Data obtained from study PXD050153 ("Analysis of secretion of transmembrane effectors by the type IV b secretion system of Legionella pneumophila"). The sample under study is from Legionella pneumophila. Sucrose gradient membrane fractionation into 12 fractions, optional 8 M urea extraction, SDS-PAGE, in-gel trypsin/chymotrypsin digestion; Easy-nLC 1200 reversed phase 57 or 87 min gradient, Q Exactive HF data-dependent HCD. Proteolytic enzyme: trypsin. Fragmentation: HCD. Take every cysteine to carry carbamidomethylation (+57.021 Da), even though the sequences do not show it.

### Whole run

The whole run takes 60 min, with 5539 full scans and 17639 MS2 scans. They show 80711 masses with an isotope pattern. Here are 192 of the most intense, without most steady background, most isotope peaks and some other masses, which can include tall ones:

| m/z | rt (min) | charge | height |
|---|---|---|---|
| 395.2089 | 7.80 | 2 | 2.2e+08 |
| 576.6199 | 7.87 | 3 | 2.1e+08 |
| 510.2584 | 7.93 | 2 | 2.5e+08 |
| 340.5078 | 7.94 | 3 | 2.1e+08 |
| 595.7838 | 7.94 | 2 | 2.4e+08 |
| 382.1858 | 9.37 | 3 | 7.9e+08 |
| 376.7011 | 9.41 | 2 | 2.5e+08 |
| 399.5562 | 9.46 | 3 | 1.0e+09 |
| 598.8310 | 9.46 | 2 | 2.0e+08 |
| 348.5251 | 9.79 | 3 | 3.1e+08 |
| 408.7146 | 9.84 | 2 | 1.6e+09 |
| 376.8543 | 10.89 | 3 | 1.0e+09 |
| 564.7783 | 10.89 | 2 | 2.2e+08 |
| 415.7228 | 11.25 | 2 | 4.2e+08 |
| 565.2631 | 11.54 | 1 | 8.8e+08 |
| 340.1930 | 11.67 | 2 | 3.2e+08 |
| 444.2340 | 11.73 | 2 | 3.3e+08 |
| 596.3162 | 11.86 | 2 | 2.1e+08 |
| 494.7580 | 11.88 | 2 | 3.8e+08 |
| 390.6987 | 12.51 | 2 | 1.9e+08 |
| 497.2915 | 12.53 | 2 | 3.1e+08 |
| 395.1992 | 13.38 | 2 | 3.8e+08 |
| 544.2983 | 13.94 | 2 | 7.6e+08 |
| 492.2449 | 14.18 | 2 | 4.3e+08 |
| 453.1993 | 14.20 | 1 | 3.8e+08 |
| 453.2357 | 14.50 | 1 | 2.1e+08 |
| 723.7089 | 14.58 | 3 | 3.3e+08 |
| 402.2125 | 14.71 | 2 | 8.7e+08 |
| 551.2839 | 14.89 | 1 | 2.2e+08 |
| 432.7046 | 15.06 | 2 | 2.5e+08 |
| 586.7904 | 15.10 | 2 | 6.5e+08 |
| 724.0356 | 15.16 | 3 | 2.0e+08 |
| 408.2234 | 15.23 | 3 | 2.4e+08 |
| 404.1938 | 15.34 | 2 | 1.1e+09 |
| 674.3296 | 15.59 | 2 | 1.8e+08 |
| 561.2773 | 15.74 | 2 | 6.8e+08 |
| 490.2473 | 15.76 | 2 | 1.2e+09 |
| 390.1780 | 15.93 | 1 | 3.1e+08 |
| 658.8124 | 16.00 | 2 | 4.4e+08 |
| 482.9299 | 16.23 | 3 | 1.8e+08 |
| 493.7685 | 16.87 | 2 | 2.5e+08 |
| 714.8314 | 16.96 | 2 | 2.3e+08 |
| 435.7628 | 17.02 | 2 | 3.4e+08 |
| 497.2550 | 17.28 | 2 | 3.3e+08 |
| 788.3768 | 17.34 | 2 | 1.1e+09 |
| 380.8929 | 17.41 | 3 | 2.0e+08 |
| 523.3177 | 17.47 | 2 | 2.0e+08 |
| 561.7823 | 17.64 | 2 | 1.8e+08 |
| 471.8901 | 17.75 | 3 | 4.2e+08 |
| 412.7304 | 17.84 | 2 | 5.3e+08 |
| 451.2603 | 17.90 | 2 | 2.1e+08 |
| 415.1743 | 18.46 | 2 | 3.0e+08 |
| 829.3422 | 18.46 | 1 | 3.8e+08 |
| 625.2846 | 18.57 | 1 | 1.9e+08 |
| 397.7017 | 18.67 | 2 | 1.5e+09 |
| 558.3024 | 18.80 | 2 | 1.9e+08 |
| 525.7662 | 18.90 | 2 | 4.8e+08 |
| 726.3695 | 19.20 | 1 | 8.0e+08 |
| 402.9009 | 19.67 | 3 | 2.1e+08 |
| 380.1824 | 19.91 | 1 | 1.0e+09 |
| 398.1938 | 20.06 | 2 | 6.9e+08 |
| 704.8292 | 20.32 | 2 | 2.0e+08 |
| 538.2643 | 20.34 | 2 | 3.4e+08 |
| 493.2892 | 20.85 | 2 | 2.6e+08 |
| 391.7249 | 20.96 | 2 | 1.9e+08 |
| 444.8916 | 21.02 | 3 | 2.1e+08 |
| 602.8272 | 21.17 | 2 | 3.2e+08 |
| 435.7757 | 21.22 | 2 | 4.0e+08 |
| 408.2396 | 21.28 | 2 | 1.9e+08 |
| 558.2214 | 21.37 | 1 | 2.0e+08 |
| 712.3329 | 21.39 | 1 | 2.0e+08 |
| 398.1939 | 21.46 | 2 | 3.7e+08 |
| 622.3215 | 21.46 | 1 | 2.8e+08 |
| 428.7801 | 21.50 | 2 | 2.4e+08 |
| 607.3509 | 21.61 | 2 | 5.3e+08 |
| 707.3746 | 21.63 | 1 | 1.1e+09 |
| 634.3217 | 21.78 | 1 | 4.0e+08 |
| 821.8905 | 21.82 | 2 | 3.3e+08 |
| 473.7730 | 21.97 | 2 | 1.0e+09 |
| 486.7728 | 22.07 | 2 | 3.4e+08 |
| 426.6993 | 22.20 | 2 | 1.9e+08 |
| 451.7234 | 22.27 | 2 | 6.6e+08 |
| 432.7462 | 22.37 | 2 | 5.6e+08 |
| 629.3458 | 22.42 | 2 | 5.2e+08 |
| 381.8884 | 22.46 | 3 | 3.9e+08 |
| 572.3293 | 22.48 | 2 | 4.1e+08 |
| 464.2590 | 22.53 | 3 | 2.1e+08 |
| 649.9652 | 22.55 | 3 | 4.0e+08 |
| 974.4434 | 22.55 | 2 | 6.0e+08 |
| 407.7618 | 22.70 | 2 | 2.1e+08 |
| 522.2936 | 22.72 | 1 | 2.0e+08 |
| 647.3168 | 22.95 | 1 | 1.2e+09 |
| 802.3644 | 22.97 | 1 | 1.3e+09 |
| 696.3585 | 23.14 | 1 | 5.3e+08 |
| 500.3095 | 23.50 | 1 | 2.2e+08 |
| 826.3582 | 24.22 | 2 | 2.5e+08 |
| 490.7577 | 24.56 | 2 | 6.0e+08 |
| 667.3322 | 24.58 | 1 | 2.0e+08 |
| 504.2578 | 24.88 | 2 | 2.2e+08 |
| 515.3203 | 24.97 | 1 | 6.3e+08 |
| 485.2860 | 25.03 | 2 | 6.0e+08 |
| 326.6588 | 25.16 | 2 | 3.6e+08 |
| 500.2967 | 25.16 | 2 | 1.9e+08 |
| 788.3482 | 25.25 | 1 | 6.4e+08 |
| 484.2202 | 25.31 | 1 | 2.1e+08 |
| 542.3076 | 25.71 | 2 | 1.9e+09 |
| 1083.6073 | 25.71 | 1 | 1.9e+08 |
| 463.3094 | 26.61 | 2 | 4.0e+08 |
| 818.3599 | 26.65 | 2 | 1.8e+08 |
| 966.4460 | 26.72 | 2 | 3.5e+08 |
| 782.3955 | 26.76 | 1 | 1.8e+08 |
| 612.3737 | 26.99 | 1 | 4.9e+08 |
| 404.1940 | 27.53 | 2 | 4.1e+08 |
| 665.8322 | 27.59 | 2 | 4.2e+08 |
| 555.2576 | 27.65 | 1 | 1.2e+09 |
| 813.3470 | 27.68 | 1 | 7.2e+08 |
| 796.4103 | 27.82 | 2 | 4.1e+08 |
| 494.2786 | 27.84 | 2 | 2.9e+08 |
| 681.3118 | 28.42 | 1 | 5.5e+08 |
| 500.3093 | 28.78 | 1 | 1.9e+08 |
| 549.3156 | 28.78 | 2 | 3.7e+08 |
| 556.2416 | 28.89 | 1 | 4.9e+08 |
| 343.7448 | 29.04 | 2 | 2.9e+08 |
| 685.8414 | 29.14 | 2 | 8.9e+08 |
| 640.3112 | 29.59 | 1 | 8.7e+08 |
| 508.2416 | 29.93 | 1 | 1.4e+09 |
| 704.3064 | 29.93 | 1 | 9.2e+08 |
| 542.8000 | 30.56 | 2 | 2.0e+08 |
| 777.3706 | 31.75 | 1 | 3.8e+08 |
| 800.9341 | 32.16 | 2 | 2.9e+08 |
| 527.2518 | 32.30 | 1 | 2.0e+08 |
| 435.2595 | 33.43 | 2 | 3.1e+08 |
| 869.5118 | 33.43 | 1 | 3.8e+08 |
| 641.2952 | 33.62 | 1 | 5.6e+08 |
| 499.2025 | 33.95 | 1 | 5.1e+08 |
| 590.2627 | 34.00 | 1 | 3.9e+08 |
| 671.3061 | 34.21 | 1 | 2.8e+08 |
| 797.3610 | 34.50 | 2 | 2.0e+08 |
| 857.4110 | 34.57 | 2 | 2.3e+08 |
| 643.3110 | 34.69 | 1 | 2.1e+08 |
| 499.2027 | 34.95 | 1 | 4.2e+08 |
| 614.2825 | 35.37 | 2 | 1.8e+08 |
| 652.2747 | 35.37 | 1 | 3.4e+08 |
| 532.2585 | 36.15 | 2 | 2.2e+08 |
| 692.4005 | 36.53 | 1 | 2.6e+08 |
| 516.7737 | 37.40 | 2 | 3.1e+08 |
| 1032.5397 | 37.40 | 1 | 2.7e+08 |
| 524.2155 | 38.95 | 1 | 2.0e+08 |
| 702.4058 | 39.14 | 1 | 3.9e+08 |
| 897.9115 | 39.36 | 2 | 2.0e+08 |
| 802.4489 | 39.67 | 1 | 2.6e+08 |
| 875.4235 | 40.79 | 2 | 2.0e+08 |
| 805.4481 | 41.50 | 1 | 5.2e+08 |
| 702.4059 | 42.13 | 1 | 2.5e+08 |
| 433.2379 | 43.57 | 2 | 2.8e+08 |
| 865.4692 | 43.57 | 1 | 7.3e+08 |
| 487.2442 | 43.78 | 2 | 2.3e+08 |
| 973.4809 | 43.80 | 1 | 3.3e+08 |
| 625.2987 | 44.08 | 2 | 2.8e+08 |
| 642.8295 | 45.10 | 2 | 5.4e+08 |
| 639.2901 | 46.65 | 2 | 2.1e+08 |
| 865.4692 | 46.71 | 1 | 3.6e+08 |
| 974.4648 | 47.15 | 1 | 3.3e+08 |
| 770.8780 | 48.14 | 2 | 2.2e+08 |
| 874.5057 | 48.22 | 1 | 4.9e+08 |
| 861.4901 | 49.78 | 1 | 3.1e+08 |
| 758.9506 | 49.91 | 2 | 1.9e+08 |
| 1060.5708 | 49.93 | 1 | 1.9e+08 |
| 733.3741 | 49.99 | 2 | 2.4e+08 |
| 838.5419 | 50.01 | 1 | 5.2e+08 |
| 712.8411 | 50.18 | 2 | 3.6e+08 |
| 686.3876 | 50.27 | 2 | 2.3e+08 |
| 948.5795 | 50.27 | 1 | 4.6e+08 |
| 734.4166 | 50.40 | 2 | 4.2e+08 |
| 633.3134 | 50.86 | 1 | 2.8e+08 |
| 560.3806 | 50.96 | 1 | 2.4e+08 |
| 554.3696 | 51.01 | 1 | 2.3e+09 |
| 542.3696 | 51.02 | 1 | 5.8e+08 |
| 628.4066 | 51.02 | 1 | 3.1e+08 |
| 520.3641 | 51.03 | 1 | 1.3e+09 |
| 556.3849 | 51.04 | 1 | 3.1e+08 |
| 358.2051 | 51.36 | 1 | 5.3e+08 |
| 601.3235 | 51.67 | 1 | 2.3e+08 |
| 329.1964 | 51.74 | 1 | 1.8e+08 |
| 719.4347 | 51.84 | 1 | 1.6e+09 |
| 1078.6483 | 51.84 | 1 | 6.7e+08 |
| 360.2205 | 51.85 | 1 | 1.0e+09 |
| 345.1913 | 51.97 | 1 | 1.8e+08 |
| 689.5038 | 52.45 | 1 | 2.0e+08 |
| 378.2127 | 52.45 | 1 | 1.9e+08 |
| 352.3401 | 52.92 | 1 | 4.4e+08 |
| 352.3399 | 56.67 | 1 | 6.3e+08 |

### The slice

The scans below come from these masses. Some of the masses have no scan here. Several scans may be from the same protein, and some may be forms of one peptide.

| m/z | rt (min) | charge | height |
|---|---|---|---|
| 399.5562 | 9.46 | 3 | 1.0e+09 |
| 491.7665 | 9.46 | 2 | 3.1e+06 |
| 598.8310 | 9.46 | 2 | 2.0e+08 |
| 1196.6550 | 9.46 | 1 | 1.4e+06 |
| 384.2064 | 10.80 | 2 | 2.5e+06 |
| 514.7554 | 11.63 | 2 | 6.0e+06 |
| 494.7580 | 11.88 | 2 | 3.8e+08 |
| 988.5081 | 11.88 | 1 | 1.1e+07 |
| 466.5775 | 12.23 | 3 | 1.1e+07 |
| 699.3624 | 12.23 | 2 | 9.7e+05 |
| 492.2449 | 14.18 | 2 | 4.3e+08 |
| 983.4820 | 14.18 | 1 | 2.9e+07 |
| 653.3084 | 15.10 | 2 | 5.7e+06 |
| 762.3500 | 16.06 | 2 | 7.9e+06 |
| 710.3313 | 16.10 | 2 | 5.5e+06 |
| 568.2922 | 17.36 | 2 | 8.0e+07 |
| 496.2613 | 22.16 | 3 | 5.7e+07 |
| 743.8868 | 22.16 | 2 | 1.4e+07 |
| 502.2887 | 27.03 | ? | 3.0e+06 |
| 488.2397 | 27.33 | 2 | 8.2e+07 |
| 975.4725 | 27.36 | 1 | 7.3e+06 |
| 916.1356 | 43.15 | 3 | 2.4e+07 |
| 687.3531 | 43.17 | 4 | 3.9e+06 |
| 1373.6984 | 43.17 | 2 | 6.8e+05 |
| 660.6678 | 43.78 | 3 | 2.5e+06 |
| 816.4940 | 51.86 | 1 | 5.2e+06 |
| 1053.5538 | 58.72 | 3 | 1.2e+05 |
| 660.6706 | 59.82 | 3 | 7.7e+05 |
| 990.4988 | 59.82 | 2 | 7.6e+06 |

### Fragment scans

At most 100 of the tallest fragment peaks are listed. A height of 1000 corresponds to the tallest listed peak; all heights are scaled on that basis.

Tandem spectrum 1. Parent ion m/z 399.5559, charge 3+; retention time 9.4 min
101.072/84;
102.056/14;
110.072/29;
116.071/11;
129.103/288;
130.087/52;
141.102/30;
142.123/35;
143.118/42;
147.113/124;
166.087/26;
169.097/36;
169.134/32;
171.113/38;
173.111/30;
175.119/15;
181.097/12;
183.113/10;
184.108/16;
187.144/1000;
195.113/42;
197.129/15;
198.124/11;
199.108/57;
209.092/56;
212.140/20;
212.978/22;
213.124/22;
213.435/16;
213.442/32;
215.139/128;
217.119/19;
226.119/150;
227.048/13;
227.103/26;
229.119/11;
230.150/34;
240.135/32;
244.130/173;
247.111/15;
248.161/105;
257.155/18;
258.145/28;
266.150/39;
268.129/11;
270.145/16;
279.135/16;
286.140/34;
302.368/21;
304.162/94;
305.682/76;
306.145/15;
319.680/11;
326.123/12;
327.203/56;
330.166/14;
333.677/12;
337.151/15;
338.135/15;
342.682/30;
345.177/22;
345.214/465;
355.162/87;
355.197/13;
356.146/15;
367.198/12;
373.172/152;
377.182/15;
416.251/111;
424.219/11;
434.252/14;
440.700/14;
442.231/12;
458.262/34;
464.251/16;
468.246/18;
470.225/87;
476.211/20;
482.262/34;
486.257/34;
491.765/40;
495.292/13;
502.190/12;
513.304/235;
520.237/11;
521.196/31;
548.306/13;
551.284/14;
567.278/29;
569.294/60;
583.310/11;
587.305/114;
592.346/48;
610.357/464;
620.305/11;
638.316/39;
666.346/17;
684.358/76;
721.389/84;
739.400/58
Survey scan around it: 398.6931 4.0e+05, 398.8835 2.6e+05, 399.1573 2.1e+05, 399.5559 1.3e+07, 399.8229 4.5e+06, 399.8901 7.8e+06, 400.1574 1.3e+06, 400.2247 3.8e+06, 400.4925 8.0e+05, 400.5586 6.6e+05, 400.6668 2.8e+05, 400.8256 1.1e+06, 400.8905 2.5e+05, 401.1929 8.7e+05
Assigned peaks: [(147.113, "y1"), (248.161, "y2"), (345.214, "y3"), (173.111, "y3++"), (416.251, "y4"), (513.304, "y5"), (257.155, "y5++"), (610.357, "y6"), (305.682, "y6++"), (739.400, "y7"), (434.252, "y8++"), (491.765, "y9++"), (548.306, "y10++"), (215.139, "b2"), (330.166, "b3"), (458.262, "b4"), (587.305, "b5"), (684.358, "b6"), (342.682, "b6++"), (129.103, "y1-H2O"), (130.087, "y1-NH3"), (230.150, "y2-H2O"), (116.071, "y2-NH3++"), (327.203, "y3-H2O"), (495.292, "y5-H2O"), (592.346, "y6-H2O"), (721.389, "y7-H2O"), (197.129, "b2-H2O"), (569.294, "b5-H2O"), (666.346, "b6-H2O"), (333.677, "b6-H2O++"), (187.144, "a2"), (141.102, "internal PA-CO"), (169.097, "internal PA"), (171.113, "internal PT-CO"), (181.097, "internal PT-H2O"), (195.113, "internal PP"), (199.108, "internal PT"), (209.092, "internal EP-H2O"), (227.103, "internal EP"), (229.119, "internal ID"), (240.135, "internal KE-H2O"), (244.130, "internal DK"), (258.145, "internal KE"), (266.150, "internal PPA"), (270.145, "internal APT"), (355.162, "internal DKE-H2O"), (355.197, "internal KEP"), (367.198, "internal PAPT"), (373.172, "internal DKE"), (464.251, "internal PPAPT"), (470.225, "internal DKEP"), (486.257, "internal IDKE"), (102.056, "imm. E")]
Assignment: TIDKEPPAPTK (99%)
Source protein: Transporter (JBJ86_07890, A0A128XDU8)

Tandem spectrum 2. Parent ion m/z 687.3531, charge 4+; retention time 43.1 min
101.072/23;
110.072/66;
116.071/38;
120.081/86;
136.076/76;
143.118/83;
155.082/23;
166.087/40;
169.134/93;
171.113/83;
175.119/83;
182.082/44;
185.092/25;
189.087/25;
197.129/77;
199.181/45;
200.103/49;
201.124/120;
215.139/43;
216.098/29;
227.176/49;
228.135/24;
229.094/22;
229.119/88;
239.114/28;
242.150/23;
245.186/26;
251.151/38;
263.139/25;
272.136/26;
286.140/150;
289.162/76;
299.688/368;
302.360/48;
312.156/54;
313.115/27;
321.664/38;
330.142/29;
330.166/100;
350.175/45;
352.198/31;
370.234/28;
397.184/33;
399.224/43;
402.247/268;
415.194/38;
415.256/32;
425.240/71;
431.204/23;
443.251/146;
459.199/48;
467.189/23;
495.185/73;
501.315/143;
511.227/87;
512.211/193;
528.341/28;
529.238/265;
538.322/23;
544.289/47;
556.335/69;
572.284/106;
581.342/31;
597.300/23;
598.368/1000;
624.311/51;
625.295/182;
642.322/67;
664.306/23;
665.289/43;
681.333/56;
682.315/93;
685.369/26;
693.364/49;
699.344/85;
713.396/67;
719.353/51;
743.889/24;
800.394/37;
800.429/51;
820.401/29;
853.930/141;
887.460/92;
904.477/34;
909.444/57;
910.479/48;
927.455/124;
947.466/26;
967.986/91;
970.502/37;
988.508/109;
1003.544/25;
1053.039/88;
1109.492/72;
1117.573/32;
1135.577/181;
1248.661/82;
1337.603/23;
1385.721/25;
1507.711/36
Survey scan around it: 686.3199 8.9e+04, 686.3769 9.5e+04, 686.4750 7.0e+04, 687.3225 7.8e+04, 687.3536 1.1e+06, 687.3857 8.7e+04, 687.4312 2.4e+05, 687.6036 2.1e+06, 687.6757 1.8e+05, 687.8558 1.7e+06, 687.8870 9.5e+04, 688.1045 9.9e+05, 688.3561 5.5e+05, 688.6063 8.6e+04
Assigned peaks: [(175.119, "y1"), (289.162, "y2"), (402.247, "y3"), (501.315, "y4"), (598.368, "y5"), (299.688, "y5++"), (713.396, "y6"), (800.429, "y7"), (887.460, "y8"), (988.508, "y9"), (1135.577, "y10"), (1248.661, "y11"), (1385.721, "y12"), (693.364, "y12++"), (743.889, "y13++"), (853.930, "y15++"), (910.479, "y16++"), (967.986, "y17++"), (1053.039, "y19++"), (200.103, "b2"), (415.194, "b4"), (529.238, "b5"), (642.322, "b6"), (699.344, "b7"), (927.455, "b9"), (272.136, "y2-NH3"), (581.342, "y5-NH3"), (970.502, "y9-H2O"), (1117.573, "y10-H2O"), (397.184, "b4-H2O"), (511.227, "b5-H2O"), (512.211, "b5-NH3"), (624.311, "b6-H2O"), (625.295, "b6-NH3"), (681.333, "b7-H2O"), (682.315, "b7-NH3"), (909.444, "b9-H2O"), (101.072, "a1"), (143.118, "internal IG-CO"), (169.134, "internal PV-CO"), (171.113, "internal IG"), (189.087, "internal TS"), (197.129, "internal PV"), (201.124, "internal LD-CO"), (216.098, "internal TN"), (228.135, "internal NI"), (229.094, "internal NN"), (229.119, "internal LD"), (239.114, "internal TH"), (251.151, "internal HL"), (286.140, "internal GLD"), (312.156, "internal DPV"), (330.142, "internal TNN"), (352.198, "internal THL"), (399.224, "internal IGLD"), (425.240, "internal DPVI"), (459.199, "internal GYTH"), (110.072, "imm. H"), (120.081, "imm. F"), (136.076, "imm. Y")]
Assignment: QATNNIGLDIGYTHLFTSSDPVINR (99%)
Source protein: Transporter (JBJ86_07890, A0A128XDU8)

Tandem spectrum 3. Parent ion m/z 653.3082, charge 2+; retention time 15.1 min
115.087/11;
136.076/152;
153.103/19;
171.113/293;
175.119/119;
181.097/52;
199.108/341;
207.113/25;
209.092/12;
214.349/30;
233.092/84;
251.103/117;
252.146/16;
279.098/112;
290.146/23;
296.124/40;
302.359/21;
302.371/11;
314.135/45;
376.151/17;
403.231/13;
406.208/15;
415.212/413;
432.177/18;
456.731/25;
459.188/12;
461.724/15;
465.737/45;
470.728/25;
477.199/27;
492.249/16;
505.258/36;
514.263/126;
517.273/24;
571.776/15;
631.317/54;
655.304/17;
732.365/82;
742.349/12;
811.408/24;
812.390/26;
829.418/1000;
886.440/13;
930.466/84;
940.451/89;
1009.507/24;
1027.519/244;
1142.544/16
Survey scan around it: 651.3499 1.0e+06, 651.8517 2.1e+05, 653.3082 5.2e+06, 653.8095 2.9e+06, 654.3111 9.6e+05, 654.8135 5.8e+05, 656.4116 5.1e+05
Assigned peaks: [(175.119, "y1"), (290.146, "y2"), (403.231, "y3"), (517.273, "y4"), (631.317, "y5"), (732.365, "y6"), (829.418, "y7"), (415.212, "y7++"), (930.466, "y8"), (465.737, "y8++"), (1027.519, "y9"), (514.263, "y9++"), (1142.544, "y10"), (571.776, "y10++"), (279.098, "b2"), (376.151, "b3"), (477.199, "b4"), (811.408, "y7-H2O"), (812.390, "y7-NH3"), (406.208, "y7-H2O++"), (456.731, "y8-H2O++"), (1009.507, "y9-H2O"), (505.258, "y9-H2O++"), (459.188, "b4-H2O"), (251.103, "a2"), (171.113, "internal PT-CO"), (181.097, "internal PT-H2O"), (199.108, "internal PT"), (296.124, "internal DPT-H2O"), (314.135, "internal DPT"), (655.304, "internal PTNNID"), (136.076, "imm. Y")]
Assignment: YDPTPTNNIDR (99%)
Source protein: Transporter (JBJ86_07890, A0A128XDU8)

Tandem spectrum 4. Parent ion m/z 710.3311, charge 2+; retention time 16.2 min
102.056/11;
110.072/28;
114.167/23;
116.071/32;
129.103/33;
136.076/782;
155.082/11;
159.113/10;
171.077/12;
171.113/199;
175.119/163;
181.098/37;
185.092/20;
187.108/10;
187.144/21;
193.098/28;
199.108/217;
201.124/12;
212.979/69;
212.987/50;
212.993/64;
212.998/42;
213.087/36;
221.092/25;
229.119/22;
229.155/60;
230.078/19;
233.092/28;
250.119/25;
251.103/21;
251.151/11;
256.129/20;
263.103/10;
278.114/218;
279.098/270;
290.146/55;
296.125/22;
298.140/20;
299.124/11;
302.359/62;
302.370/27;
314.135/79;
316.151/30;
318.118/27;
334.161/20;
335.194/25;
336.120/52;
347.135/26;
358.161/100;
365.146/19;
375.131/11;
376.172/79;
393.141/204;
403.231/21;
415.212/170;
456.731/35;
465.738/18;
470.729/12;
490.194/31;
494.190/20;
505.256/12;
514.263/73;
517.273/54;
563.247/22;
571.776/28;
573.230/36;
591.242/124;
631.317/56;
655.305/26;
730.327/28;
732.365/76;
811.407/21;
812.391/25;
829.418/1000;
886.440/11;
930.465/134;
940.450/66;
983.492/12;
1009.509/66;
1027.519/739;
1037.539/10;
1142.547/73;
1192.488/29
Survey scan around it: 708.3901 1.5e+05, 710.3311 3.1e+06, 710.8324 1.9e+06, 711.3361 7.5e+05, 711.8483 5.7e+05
Compared with scan 3, the neutral mass is about 114.05 Da heavier. Recurring here: that scan's y7, y7++, y8, y8++, y9, y9++, y10 and y10++. Shifted by that mass: scan 3's b2 to 393.141 (b4 here), b3 to 490.194 (b5 here), b4 to 591.242 (b6 here).
Assigned peaks: [(175.119, "y1"), (290.146, "y2"), (403.231, "y3"), (517.273, "y4"), (631.317, "y5"), (732.365, "y6"), (829.418, "y7"), (415.212, "y7++"), (930.465, "y8"), (465.738, "y8++"), (1027.519, "y9"), (514.263, "y9++"), (1142.547, "y10"), (571.776, "y10++"), (278.114, "b3"), (393.141, "b4"), (490.194, "b5"), (591.242, "b6"), (811.407, "y7-H2O"), (812.391, "y7-NH3"), (456.731, "y8-H2O++"), (1009.509, "y9-H2O"), (505.256, "y9-H2O++"), (375.131, "b4-H2O"), (573.230, "b6-H2O"), (250.119, "a3"), (365.146, "a4"), (563.247, "a6"), (171.113, "internal PT-CO"), (181.098, "internal PT-H2O"), (185.092, "internal DP-CO"), (193.098, "internal GY-CO"), (199.108, "internal PT"), (201.124, "internal ID-CO"), (213.087, "internal DP"), (221.092, "internal GY"), (229.119, "internal ID"), (251.103, "internal YD-CO"), (279.098, "internal YD"), (296.125, "internal DPT-H2O"), (314.135, "internal DPT"), (336.120, "internal GYD"), (655.305, "internal PTNNID"), (136.076, "imm. Y")]
Assignment: GGYDPTPTNNIDR (99%)
Source protein: Transporter (JBJ86_07890, A0A128XDU8)

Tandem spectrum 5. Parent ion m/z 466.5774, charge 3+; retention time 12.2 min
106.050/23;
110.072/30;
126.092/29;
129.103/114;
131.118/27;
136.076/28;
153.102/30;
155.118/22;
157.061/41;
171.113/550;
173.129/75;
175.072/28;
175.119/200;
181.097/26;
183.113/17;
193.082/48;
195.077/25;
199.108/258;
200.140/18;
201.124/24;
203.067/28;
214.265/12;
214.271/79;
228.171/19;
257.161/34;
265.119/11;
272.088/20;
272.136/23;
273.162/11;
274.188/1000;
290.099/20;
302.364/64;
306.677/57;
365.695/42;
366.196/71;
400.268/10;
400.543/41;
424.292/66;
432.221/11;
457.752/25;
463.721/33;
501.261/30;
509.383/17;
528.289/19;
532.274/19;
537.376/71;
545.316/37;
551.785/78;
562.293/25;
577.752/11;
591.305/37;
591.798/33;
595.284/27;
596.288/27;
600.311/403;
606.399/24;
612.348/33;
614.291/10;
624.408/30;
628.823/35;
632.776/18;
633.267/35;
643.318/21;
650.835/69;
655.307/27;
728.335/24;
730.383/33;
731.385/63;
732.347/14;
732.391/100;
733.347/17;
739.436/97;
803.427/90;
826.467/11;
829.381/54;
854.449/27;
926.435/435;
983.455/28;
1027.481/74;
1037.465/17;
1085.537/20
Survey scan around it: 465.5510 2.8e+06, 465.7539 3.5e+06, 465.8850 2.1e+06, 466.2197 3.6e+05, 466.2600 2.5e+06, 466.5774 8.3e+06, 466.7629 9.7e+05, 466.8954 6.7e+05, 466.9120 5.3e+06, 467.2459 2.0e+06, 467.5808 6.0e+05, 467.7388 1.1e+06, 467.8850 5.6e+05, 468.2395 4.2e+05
Assigned peaks: [(175.119, "y1"), (274.188, "y2"), (545.316, "y4"), (273.162, "y4++"), (501.261, "y8++"), (551.785, "y9++"), (600.311, "y10++"), (400.543, "y10+++"), (650.835, "y11++"), (199.108, "b2"), (257.161, "y2-NH3"), (528.289, "y4-NH3"), (643.318, "y5-NH3"), (1085.537, "y9-NH3"), (591.305, "y10-H2O++"), (591.798, "y10-NH3++"), (181.097, "b2-H2O"), (171.113, "a2"), (272.136, "internal DR"), (655.307, "internal PTNNID")]
Assignment: PTPTNNIDRDVR (99%)
Source protein: Transporter (JBJ86_07890, A0A128XDU8)

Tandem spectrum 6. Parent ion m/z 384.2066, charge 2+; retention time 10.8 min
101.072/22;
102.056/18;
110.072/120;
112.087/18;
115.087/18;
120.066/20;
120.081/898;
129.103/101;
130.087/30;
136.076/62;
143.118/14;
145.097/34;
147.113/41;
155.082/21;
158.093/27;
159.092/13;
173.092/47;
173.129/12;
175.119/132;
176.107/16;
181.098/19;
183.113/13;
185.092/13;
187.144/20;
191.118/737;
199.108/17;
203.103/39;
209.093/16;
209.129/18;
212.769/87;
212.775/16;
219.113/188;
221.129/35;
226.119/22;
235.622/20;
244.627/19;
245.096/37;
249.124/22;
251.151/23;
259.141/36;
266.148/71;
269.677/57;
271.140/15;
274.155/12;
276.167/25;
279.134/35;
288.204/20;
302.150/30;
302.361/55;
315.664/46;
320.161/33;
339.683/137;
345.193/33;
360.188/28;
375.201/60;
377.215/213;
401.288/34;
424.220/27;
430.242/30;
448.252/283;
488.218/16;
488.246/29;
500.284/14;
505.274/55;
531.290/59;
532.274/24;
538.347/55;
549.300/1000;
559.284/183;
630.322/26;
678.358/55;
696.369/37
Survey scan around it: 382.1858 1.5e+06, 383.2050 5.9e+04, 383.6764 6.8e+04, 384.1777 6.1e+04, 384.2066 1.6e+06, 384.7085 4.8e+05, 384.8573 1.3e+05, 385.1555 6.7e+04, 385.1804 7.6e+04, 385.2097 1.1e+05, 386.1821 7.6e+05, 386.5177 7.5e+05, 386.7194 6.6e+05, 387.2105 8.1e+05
Assigned peaks: [(175.119, "y1"), (276.167, "y2"), (377.215, "y3"), (448.252, "y4"), (549.300, "y5"), (696.369, "y6"), (219.113, "b2"), (320.161, "b3"), (158.093, "y1-NH3"), (259.141, "y2-NH3"), (360.188, "y3-NH3"), (430.242, "y4-H2O"), (531.290, "y5-H2O"), (532.274, "y5-NH3"), (266.148, "y5-H2O++"), (678.358, "y6-H2O"), (339.683, "y6-H2O++"), (302.150, "b3-H2O"), (191.118, "a2"), (375.201, "precursor-H2O++"), (145.097, "internal TA-CO"), (155.082, "internal TA-H2O"), (173.092, "internal TA"), (185.092, "internal TT-H2O"), (203.103, "internal TT"), (221.129, "internal FT-CO"), (249.124, "internal FT"), (112.087, "imm. R-NH3"), (120.081, "imm. F")]
Assignment: AFTATTR (99%)
Source protein: Transporter (JBJ86_07890, A0A128XDU8)

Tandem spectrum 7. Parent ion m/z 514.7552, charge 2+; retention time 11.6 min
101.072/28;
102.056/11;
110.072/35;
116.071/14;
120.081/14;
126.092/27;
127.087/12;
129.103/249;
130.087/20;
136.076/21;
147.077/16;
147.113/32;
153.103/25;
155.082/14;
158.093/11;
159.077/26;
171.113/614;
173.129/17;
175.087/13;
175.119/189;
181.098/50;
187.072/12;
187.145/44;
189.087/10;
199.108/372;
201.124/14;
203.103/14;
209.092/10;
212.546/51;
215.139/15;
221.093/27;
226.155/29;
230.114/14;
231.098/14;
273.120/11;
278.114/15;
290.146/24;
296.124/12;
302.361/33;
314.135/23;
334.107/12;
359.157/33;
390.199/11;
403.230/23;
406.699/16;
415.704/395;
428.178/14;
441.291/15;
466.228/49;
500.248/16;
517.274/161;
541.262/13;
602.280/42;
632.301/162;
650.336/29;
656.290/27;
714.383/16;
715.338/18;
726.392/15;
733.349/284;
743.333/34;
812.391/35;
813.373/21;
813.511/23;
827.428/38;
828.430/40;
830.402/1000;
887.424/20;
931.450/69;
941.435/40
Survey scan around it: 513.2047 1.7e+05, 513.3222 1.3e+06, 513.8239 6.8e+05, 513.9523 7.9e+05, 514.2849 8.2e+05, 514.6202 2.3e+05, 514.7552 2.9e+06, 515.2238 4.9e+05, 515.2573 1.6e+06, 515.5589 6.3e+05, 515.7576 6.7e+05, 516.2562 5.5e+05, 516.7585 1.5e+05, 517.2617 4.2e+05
Assigned peaks: [(175.119, "y1"), (290.146, "y2"), (403.230, "y3"), (632.301, "y5"), (733.349, "y6"), (830.402, "y7"), (415.704, "y7++"), (931.450, "y8"), (466.228, "y8++"), (199.108, "b2"), (158.093, "y1-NH3"), (273.120, "y2-NH3"), (500.248, "y4-H2O"), (715.338, "y6-H2O"), (812.391, "y7-H2O"), (813.373, "y7-NH3"), (406.699, "y7-H2O++"), (181.098, "b2-H2O"), (171.113, "a2"), (428.178, "internal PTND"), (541.262, "internal PTNDI"), (656.290, "internal PTNDID")]
Assignment: PTPTNDIDR (85%) or PTPTDNIDR (15%)
These differ by one swap of neighbours.
Source protein: Transporter (JBJ86_07890, A0A128XDU8) (or a close relative)

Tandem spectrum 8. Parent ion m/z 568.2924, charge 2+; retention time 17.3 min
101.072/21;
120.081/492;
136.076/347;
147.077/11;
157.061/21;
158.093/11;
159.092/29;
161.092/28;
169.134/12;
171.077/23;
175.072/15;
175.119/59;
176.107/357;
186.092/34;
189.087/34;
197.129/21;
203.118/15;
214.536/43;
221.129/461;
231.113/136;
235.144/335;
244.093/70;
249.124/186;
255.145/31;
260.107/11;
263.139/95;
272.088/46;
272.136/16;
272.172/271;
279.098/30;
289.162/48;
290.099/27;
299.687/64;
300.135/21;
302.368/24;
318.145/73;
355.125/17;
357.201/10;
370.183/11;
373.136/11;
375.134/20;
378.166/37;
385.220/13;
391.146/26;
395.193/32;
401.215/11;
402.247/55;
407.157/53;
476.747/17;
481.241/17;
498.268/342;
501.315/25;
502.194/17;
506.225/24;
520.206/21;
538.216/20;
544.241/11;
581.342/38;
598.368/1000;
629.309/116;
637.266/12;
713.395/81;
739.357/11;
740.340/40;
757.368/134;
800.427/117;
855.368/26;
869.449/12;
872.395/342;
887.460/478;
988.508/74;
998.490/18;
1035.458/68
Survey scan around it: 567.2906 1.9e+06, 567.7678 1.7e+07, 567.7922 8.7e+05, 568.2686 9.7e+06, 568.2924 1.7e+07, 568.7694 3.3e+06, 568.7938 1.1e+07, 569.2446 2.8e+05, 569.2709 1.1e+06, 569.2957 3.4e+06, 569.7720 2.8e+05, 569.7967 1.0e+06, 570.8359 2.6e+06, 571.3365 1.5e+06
Against scan 2, this peptide measures about 1610.81 Da lighter. Recurring here: that scan's y3, y4, y5, y5++, y6, y7, y8 and y9.
Assigned peaks: [(175.119, "y1"), (289.162, "y2"), (402.247, "y3"), (501.315, "y4"), (598.368, "y5"), (299.687, "y5++"), (713.395, "y6"), (357.201, "y6++"), (800.427, "y7"), (887.460, "y8"), (988.508, "y9"), (249.124, "b2"), (538.216, "b5"), (158.093, "y1-NH3"), (272.136, "y2-NH3"), (385.220, "y3-NH3"), (581.342, "y5-NH3"), (869.449, "y8-H2O"), (231.113, "b2-H2O"), (318.145, "b3-H2O"), (520.206, "b5-H2O"), (221.129, "a2"), (147.077, "internal SS-CO"), (157.061, "internal SS-H2O"), (161.092, "internal TS-CO"), (169.134, "internal PV-CO"), (171.077, "internal TS-H2O"), (175.072, "internal SS"), (189.087, "internal TS"), (197.129, "internal PV"), (272.088, "internal SSD-H2O"), (290.099, "internal SSD"), (391.146, "internal TSSD"), (120.081, "imm. F")]
Assignment: FTSSDPVINR (99%)
Source protein: Transporter (JBJ86_07890, A0A128XDU8)

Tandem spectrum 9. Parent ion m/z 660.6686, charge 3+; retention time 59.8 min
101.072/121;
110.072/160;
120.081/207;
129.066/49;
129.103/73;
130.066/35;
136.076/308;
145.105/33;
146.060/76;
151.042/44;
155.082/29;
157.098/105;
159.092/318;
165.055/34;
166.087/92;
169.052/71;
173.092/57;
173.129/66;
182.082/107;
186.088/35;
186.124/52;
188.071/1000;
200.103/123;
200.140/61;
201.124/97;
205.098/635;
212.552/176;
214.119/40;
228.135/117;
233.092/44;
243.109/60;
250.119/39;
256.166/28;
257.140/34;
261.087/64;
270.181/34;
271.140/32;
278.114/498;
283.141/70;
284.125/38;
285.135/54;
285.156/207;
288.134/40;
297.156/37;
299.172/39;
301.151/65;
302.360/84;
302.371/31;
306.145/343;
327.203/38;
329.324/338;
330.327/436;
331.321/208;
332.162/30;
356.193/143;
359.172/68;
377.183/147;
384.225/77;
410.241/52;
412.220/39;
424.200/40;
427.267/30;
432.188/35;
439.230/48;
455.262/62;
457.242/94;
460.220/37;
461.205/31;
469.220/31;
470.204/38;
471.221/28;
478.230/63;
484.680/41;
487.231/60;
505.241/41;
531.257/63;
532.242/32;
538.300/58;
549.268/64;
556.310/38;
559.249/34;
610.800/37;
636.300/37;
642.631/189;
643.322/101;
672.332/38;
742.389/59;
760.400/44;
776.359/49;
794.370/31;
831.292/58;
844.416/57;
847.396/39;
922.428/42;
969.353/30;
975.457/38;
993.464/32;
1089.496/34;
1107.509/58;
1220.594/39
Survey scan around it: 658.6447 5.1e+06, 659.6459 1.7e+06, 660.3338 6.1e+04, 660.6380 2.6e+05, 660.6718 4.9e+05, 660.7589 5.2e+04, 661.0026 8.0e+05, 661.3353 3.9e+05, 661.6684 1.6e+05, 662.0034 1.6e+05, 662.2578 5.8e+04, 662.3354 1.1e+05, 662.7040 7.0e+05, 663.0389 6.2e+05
Assigned peaks: [(205.098, "y1"), (306.145, "y2"), (505.241, "y4"), (760.400, "y7"), (278.114, "b2"), (377.183, "b3"), (478.230, "b4"), (549.268, "b5"), (636.300, "b6"), (794.370, "b8"), (922.428, "b10"), (993.464, "b11"), (1107.509, "b12"), (1220.594, "b13"), (288.134, "y2-H2O"), (487.231, "y4-H2O"), (643.322, "y6-H2O"), (742.389, "y7-H2O"), (261.087, "b2-NH3"), (359.172, "b3-H2O"), (460.220, "b4-H2O"), (461.205, "b4-NH3"), (531.257, "b5-H2O"), (532.242, "b5-NH3"), (776.359, "b8-H2O"), (847.396, "b9-H2O"), (975.457, "b11-H2O"), (1089.496, "b12-H2O"), (250.119, "a2"), (200.103, "internal AGA"), (243.109, "internal GAN"), (256.166, "internal VGV"), (270.181, "internal LVG"), (283.141, "internal QAT-H2O"), (285.156, "internal GVQ"), (299.172, "internal ANL"), (301.151, "internal QAT"), (327.203, "internal NLV"), (356.193, "internal GANL"), (384.225, "internal NLVG"), (101.072, "imm. Q"), (136.076, "imm. Y"), (159.092, "imm. W")]
Assignment: YNVTASGTAGANLVGVQATW (99%)
Source protein: Transporter (JBJ86_07890, A0A128XDU8)

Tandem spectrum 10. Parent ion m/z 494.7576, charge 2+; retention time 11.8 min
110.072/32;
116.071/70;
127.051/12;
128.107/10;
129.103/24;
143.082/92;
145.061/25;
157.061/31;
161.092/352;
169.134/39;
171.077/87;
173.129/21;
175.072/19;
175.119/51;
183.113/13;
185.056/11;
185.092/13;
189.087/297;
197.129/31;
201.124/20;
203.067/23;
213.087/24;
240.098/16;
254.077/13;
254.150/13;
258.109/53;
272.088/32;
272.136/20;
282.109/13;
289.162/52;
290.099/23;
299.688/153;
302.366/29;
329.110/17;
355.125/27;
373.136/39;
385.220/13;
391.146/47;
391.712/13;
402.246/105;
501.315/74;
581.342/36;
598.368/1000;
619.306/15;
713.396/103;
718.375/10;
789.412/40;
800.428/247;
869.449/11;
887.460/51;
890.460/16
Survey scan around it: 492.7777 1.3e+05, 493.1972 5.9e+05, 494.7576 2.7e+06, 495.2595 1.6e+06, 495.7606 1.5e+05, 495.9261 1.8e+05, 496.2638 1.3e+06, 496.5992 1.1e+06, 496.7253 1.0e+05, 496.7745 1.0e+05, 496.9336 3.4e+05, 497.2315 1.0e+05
Against scan 8, the neutral mass is about 147.07 Da lighter. Shared peaks include scan 8's y2, y3, y4, y5, y5++, y6, y7 and y8. Shifted by that mass: that scan's b5 to 391.146 (b4 here).
Assigned peaks: [(175.119, "y1"), (289.162, "y2"), (402.246, "y3"), (501.315, "y4"), (598.368, "y5"), (299.688, "y5++"), (713.396, "y6"), (800.428, "y7"), (887.460, "y8"), (189.087, "b2"), (391.146, "b4"), (272.136, "y2-NH3"), (385.220, "y3-NH3"), (581.342, "y5-NH3"), (391.712, "y7-H2O++"), (869.449, "y8-H2O"), (171.077, "b2-H2O"), (258.109, "b3-H2O"), (373.136, "b4-H2O"), (161.092, "a2"), (157.061, "internal SS-H2O"), (169.134, "internal PV-CO"), (175.072, "internal SS"), (185.056, "internal SD-H2O"), (185.092, "internal DP-CO"), (197.129, "internal PV"), (203.067, "internal SD"), (213.087, "internal DP"), (272.088, "internal SSD-H2O"), (290.099, "internal SSD")]
Assignment: TSSDPVINR (99%)
Source protein: Transporter (JBJ86_07890, A0A128XDU8)

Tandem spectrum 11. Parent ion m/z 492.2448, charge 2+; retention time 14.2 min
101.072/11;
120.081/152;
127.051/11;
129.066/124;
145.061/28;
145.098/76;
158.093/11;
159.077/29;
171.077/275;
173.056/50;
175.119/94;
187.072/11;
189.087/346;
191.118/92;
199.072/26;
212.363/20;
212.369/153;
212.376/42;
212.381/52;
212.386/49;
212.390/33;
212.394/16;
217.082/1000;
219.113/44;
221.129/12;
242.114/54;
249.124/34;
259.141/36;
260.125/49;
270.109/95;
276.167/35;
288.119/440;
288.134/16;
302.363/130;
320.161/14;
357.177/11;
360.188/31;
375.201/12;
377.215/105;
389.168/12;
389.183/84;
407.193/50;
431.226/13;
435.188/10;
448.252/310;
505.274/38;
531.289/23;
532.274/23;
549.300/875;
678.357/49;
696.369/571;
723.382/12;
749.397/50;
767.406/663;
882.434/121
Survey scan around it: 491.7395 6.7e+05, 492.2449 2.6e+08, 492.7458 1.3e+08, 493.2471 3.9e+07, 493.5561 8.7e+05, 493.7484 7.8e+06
Against scan 6, the neutral mass is about 216.08 Da heavier. Shared peaks include scan 6's y1, y2, y3, y4, y5 and y6. Moved by the same mass: that scan's b2 to 435.188 (b4 here).
Assigned peaks: [(175.119, "y1"), (276.167, "y2"), (377.215, "y3"), (448.252, "y4"), (549.300, "y5"), (696.369, "y6"), (767.406, "y7"), (882.434, "y8"), (217.082, "b2"), (288.119, "b3"), (435.188, "b4"), (158.093, "y1-NH3"), (259.141, "y2-NH3"), (360.188, "y3-NH3"), (431.226, "y4-NH3"), (531.289, "y5-H2O"), (532.274, "y5-NH3"), (678.357, "y6-H2O"), (749.397, "y7-H2O"), (375.201, "y7-H2O++"), (199.072, "b2-H2O"), (270.109, "b3-H2O"), (189.087, "a2"), (260.125, "a3"), (407.193, "a4"), (159.077, "internal DA-CO"), (187.072, "internal DA"), (191.118, "internal AF-CO"), (219.113, "internal AF"), (221.129, "internal FT-CO"), (249.124, "internal FT"), (320.161, "internal AFT"), (120.081, "imm. F")]
Assignment: TDAFTATTR (99%)
Source protein: Transporter (JBJ86_07890, A0A128XDU8)

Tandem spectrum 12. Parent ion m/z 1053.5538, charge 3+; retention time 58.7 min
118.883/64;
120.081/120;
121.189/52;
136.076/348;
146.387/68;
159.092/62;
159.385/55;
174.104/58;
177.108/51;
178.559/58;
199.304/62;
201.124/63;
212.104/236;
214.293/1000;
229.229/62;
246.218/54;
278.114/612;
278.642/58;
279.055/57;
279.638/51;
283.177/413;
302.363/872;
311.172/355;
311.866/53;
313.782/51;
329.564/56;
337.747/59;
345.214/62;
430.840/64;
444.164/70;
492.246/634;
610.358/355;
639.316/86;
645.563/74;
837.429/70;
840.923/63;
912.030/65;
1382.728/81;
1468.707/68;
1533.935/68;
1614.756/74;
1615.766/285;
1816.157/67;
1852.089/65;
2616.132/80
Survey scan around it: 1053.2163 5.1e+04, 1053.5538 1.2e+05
Assigned peaks: [(345.214, "y3"), (610.358, "y6"), (1382.728, "y12"), (278.114, "b2"), (136.076, "imm. Y"), (159.092, "imm. W")]
Assignment: YNVTASGTAGANLVGVQATWTIDKEPPAPTK with an M+1 precursor (55%)
Source protein: Transporter (JBJ86_07890, A0A128XDU8), if the peptide is right

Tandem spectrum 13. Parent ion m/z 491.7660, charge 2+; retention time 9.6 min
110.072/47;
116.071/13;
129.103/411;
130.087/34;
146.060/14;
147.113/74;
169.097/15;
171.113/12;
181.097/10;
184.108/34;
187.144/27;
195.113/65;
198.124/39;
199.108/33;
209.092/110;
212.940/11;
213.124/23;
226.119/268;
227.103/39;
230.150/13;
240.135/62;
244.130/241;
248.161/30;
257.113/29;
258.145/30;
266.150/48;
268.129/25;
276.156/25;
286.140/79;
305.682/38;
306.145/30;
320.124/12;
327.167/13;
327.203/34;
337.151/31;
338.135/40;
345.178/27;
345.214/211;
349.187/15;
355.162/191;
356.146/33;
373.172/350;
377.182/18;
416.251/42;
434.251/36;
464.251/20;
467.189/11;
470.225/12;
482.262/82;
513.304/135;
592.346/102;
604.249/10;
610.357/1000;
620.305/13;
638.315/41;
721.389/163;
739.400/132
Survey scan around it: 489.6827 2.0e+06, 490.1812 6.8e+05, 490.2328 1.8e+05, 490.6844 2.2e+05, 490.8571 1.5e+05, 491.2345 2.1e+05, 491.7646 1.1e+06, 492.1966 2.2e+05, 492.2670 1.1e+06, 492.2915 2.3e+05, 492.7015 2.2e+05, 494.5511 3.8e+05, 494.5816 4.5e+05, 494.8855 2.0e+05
Compared with scan 1, this peptide measures about 214.13 Da lighter. The two peak together, so the shorter may have broken off the longer in the ion source. Recurring here: scan 1's y2, y3, y4, y5, y6, y6++, y7 and y8++. Shifted by that mass: scan 1's b4 to 244.130 (b2 here), b5 to 373.172 (b3 here), b6 to 470.225 (b4 here).
Assigned peaks: [(147.113, "y1"), (248.161, "y2"), (345.214, "y3"), (416.251, "y4"), (513.304, "y5"), (610.357, "y6"), (305.682, "y6++"), (739.400, "y7"), (434.251, "y8++"), (244.130, "b2"), (373.172, "b3"), (470.225, "b4"), (638.315, "b6"), (129.103, "y1-H2O"), (130.087, "y1-NH3"), (230.150, "y2-H2O"), (327.203, "y3-H2O"), (592.346, "y6-H2O"), (721.389, "y7-H2O"), (226.119, "b2-H2O"), (227.103, "b2-NH3"), (355.162, "b3-H2O"), (356.146, "b3-NH3"), (620.305, "b6-H2O"), (345.178, "a3"), (169.097, "internal PA"), (171.113, "internal PT-CO"), (181.097, "internal PT-H2O"), (195.113, "internal PP"), (199.108, "internal PT"), (240.135, "internal KE-H2O"), (258.145, "internal KE"), (266.150, "internal PPA"), (464.251, "internal PPAPT")]
Assignment: DKEPPAPTK (99%)
Source protein: Transporter (JBJ86_07890, A0A128XDU8)

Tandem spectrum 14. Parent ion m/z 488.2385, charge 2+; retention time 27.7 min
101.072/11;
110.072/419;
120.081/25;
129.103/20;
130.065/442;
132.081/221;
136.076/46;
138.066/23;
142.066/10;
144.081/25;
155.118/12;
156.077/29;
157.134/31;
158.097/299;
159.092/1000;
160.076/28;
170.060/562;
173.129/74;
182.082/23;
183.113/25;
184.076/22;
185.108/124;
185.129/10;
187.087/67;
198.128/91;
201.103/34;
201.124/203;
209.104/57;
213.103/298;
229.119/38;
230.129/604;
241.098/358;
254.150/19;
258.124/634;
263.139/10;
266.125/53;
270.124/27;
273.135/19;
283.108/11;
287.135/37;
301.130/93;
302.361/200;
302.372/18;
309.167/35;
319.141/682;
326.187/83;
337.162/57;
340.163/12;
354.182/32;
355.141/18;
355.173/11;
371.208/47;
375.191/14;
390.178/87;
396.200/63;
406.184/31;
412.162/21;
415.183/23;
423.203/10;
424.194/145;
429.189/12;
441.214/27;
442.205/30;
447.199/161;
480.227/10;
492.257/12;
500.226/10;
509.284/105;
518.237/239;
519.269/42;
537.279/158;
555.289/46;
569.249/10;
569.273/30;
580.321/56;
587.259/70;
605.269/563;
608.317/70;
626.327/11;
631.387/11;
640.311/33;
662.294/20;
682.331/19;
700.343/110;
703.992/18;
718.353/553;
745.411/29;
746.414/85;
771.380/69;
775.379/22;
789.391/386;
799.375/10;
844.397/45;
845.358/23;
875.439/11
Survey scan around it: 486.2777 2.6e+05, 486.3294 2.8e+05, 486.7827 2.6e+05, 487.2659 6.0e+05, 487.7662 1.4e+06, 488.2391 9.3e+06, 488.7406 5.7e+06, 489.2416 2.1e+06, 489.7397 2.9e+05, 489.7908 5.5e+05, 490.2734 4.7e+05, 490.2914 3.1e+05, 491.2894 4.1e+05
Assigned peaks: [(182.082, "y1"), (319.141, "y2"), (390.178, "y3"), (447.199, "y4"), (518.237, "y5"), (605.269, "y6"), (718.353, "y7"), (789.391, "y8"), (258.124, "b2"), (371.208, "b3"), (301.130, "y2-H2O"), (429.189, "y4-H2O"), (587.259, "y6-H2O"), (700.343, "y7-H2O"), (771.380, "y8-H2O"), (230.129, "a2"), (157.134, "internal AL-CO"), (173.129, "internal LS-CO"), (183.113, "internal LS-H2O"), (185.129, "internal AL"), (201.124, "internal LS"), (209.104, "internal AH"), (266.125, "internal GAH"), (287.135, "internal SAGA"), (337.162, "internal AGAH"), (110.072, "imm. H"), (136.076, "imm. Y"), (159.092, "imm. W")]
Assignment: WALSAGAHY (99%)
Source protein: Transporter (JBJ86_07890, A0A128XDU8)

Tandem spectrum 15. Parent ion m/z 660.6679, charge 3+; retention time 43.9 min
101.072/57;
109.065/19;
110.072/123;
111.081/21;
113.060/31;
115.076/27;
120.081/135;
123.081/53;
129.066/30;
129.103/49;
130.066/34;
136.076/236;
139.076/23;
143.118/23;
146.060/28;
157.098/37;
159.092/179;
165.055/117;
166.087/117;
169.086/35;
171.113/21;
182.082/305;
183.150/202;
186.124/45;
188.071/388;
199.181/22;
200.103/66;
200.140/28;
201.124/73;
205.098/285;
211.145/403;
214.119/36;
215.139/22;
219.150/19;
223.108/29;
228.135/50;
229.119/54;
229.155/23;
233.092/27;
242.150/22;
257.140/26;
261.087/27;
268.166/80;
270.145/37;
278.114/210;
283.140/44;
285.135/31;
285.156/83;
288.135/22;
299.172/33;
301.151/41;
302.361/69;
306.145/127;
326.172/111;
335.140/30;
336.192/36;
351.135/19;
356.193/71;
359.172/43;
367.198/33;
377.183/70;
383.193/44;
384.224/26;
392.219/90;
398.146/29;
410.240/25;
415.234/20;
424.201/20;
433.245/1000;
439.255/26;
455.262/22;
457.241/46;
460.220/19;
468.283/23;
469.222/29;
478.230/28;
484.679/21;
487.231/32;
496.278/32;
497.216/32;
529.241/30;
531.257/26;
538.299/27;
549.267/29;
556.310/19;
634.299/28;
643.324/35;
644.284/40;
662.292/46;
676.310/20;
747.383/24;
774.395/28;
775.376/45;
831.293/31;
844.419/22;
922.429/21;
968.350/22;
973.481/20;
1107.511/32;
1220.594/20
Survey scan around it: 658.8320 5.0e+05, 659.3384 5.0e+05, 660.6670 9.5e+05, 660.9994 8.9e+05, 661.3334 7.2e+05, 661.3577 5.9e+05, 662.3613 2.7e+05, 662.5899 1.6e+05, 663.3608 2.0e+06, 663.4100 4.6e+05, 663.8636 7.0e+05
The same precursor as scan 9, but 16 min earlier. The peaks in common include that scan's b3, b4, b5, b10, b12, b13, y1 and y2.
Assigned peaks: [(205.098, "y1"), (306.145, "y2"), (278.114, "b2"), (377.183, "b3"), (478.230, "b4"), (549.267, "b5"), (922.429, "b10"), (1107.511, "b12"), (1220.594, "b13"), (288.135, "y2-H2O"), (487.231, "y4-H2O"), (643.324, "y6-H2O"), (261.087, "b2-NH3"), (359.172, "b3-H2O"), (460.220, "b4-H2O"), (531.257, "b5-H2O"), (200.103, "internal AGA"), (283.140, "internal QAT-H2O"), (285.156, "internal GVQ"), (299.172, "internal ANL"), (301.151, "internal QAT"), (356.193, "internal GANL"), (384.224, "internal NLVG"), (101.072, "imm. Q"), (136.076, "imm. Y"), (159.092, "imm. W")]
Assignment: YNVTASGTAGANLVGVQATW (90%)
Source protein: Transporter (JBJ86_07890, A0A128XDU8)

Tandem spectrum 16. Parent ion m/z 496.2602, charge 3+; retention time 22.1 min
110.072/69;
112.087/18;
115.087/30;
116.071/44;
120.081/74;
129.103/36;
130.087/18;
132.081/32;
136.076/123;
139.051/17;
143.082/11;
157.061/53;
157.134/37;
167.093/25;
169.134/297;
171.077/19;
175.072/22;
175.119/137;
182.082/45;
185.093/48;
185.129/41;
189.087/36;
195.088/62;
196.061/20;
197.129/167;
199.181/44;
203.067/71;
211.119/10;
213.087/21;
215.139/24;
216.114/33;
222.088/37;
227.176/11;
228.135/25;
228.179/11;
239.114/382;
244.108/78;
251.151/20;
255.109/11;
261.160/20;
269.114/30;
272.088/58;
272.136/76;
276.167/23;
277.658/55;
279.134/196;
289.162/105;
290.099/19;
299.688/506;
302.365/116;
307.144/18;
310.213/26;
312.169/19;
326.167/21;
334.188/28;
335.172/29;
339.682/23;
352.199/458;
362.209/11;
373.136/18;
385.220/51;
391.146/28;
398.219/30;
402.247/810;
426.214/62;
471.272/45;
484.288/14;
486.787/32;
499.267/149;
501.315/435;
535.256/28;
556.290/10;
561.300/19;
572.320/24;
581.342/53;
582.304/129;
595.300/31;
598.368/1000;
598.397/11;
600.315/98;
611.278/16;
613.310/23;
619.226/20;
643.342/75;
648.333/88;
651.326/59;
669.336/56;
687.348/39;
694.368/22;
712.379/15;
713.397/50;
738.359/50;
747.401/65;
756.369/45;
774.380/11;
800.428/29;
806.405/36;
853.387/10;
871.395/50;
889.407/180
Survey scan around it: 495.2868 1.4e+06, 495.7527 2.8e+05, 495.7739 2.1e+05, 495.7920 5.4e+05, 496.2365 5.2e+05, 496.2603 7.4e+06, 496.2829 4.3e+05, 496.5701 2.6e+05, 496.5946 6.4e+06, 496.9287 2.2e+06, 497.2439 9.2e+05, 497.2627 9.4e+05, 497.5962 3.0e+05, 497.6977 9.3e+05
Against scan 8, this peptide measures about 351.19 Da heavier. Shared peaks include that scan's y1, y2, y3, y4, y5, y5++, y6 and y7. Moved by the same mass: that scan's b2 to 600.315 (b5 here), b5 to 889.407 (b8 here).
Assigned peaks: [(175.119, "y1"), (289.162, "y2"), (402.247, "y3"), (501.315, "y4"), (598.368, "y5"), (299.688, "y5++"), (713.397, "y6"), (800.428, "y7"), (239.114, "b2"), (352.199, "b3"), (499.267, "b4"), (600.315, "b5"), (687.348, "b6"), (774.380, "b7"), (889.407, "b8"), (272.136, "y2-NH3"), (385.220, "y3-NH3"), (484.288, "y4-NH3"), (581.342, "y5-NH3"), (334.188, "b3-H2O"), (582.304, "b5-H2O"), (669.336, "b6-H2O"), (335.172, "b6-H2O++"), (756.369, "b7-H2O"), (871.395, "b8-H2O"), (211.119, "a2"), (471.272, "a4"), (572.320, "a5"), (157.061, "internal SS-H2O"), (169.134, "internal PV-CO"), (171.077, "internal TS-H2O"), (175.072, "internal SS"), (185.093, "internal DP-CO"), (189.087, "internal TS"), (197.129, "internal PV"), (203.067, "internal SD"), (213.087, "internal DP"), (228.135, "internal IN"), (251.151, "internal HL"), (261.160, "internal LF"), (272.088, "internal SSD-H2O"), (290.099, "internal SSD"), (310.213, "internal PVI"), (362.209, "internal LFT"), (391.146, "internal TSSD"), (398.219, "internal HLF"), (110.072, "imm. H"), (112.087, "imm. R-NH3"), (120.081, "imm. F")]
Assignment: THLFTSSDPVINR (99%)
Source protein: Transporter (JBJ86_07890, A0A128XDU8)

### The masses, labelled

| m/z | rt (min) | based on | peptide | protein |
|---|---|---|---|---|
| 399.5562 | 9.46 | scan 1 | TIDKEPPAPTK | Transporter (A0A128XDU8) |
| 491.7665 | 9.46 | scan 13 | DKEPPAPTK | Transporter (A0A128XDU8) |
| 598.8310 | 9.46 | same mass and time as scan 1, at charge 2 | TIDKEPPAPTK | Transporter (A0A128XDU8) |
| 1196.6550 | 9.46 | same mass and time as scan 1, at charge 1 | TIDKEPPAPTK | Transporter (A0A128XDU8) |
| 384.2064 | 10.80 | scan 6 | AFTATTR | Transporter (A0A128XDU8) |
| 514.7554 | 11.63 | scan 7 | PTPTNDIDR | Transporter (A0A128XDU8) (or a close relative) |
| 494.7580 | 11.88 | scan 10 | TSSDPVINR | Transporter (A0A128XDU8) |
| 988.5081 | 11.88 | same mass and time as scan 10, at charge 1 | TSSDPVINR | Transporter (A0A128XDU8) |
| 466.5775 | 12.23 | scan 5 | PTPTNNIDRDVR | Transporter (A0A128XDU8) |
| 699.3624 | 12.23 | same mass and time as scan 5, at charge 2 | PTPTNNIDRDVR | Transporter (A0A128XDU8) |
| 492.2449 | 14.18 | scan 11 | TDAFTATTR | Transporter (A0A128XDU8) |
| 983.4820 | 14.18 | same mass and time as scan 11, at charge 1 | TDAFTATTR | Transporter (A0A128XDU8) |
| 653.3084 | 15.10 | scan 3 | YDPTPTNNIDR | Transporter (A0A128XDU8) |
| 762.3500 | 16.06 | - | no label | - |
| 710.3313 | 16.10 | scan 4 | GGYDPTPTNNIDR | Transporter (A0A128XDU8) |
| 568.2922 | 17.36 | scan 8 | FTSSDPVINR | Transporter (A0A128XDU8) |
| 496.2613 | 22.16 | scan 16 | THLFTSSDPVINR | Transporter (A0A128XDU8) |
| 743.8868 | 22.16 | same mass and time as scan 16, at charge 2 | THLFTSSDPVINR | Transporter (A0A128XDU8) |
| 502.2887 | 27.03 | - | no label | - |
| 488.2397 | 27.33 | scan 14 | WALSAGAHY | Transporter (A0A128XDU8) |
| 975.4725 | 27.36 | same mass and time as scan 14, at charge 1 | WALSAGAHY | Transporter (A0A128XDU8) |
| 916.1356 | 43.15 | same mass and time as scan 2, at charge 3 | QATNNIGLDIGYTHLFTSSDPVINR | Transporter (A0A128XDU8) |
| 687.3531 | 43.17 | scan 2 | QATNNIGLDIGYTHLFTSSDPVINR | Transporter (A0A128XDU8) |
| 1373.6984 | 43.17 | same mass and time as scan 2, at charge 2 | QATNNIGLDIGYTHLFTSSDPVINR | Transporter (A0A128XDU8) |
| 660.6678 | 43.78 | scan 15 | YNVTASGTAGANLVGVQATW | Transporter (A0A128XDU8) |
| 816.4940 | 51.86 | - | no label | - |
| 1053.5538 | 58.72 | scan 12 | YNVTASGTAGANLVGVQATWTIDKEPPAPTK with an M+1 precursor (uncertain) | Transporter (A0A128XDU8), if the peptide is right |
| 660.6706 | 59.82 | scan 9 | YNVTASGTAGANLVGVQATW | Transporter (A0A128XDU8) |
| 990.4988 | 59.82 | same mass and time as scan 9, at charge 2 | YNVTASGTAGANLVGVQATW | Transporter (A0A128XDU8) |

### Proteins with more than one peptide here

- Scans 1, 2, 3, 4, 5, 6, 7, 8, 9, 10, 11, 13, 14, 15 and 16: 14 peptides of Transporter (JBJ86_07890, A0A128XDU8). These scans cover residues 397-412 and 419-492 of its 492 residues. 1 of the peptides could also come from a close relative. Scan 12 may belong here too.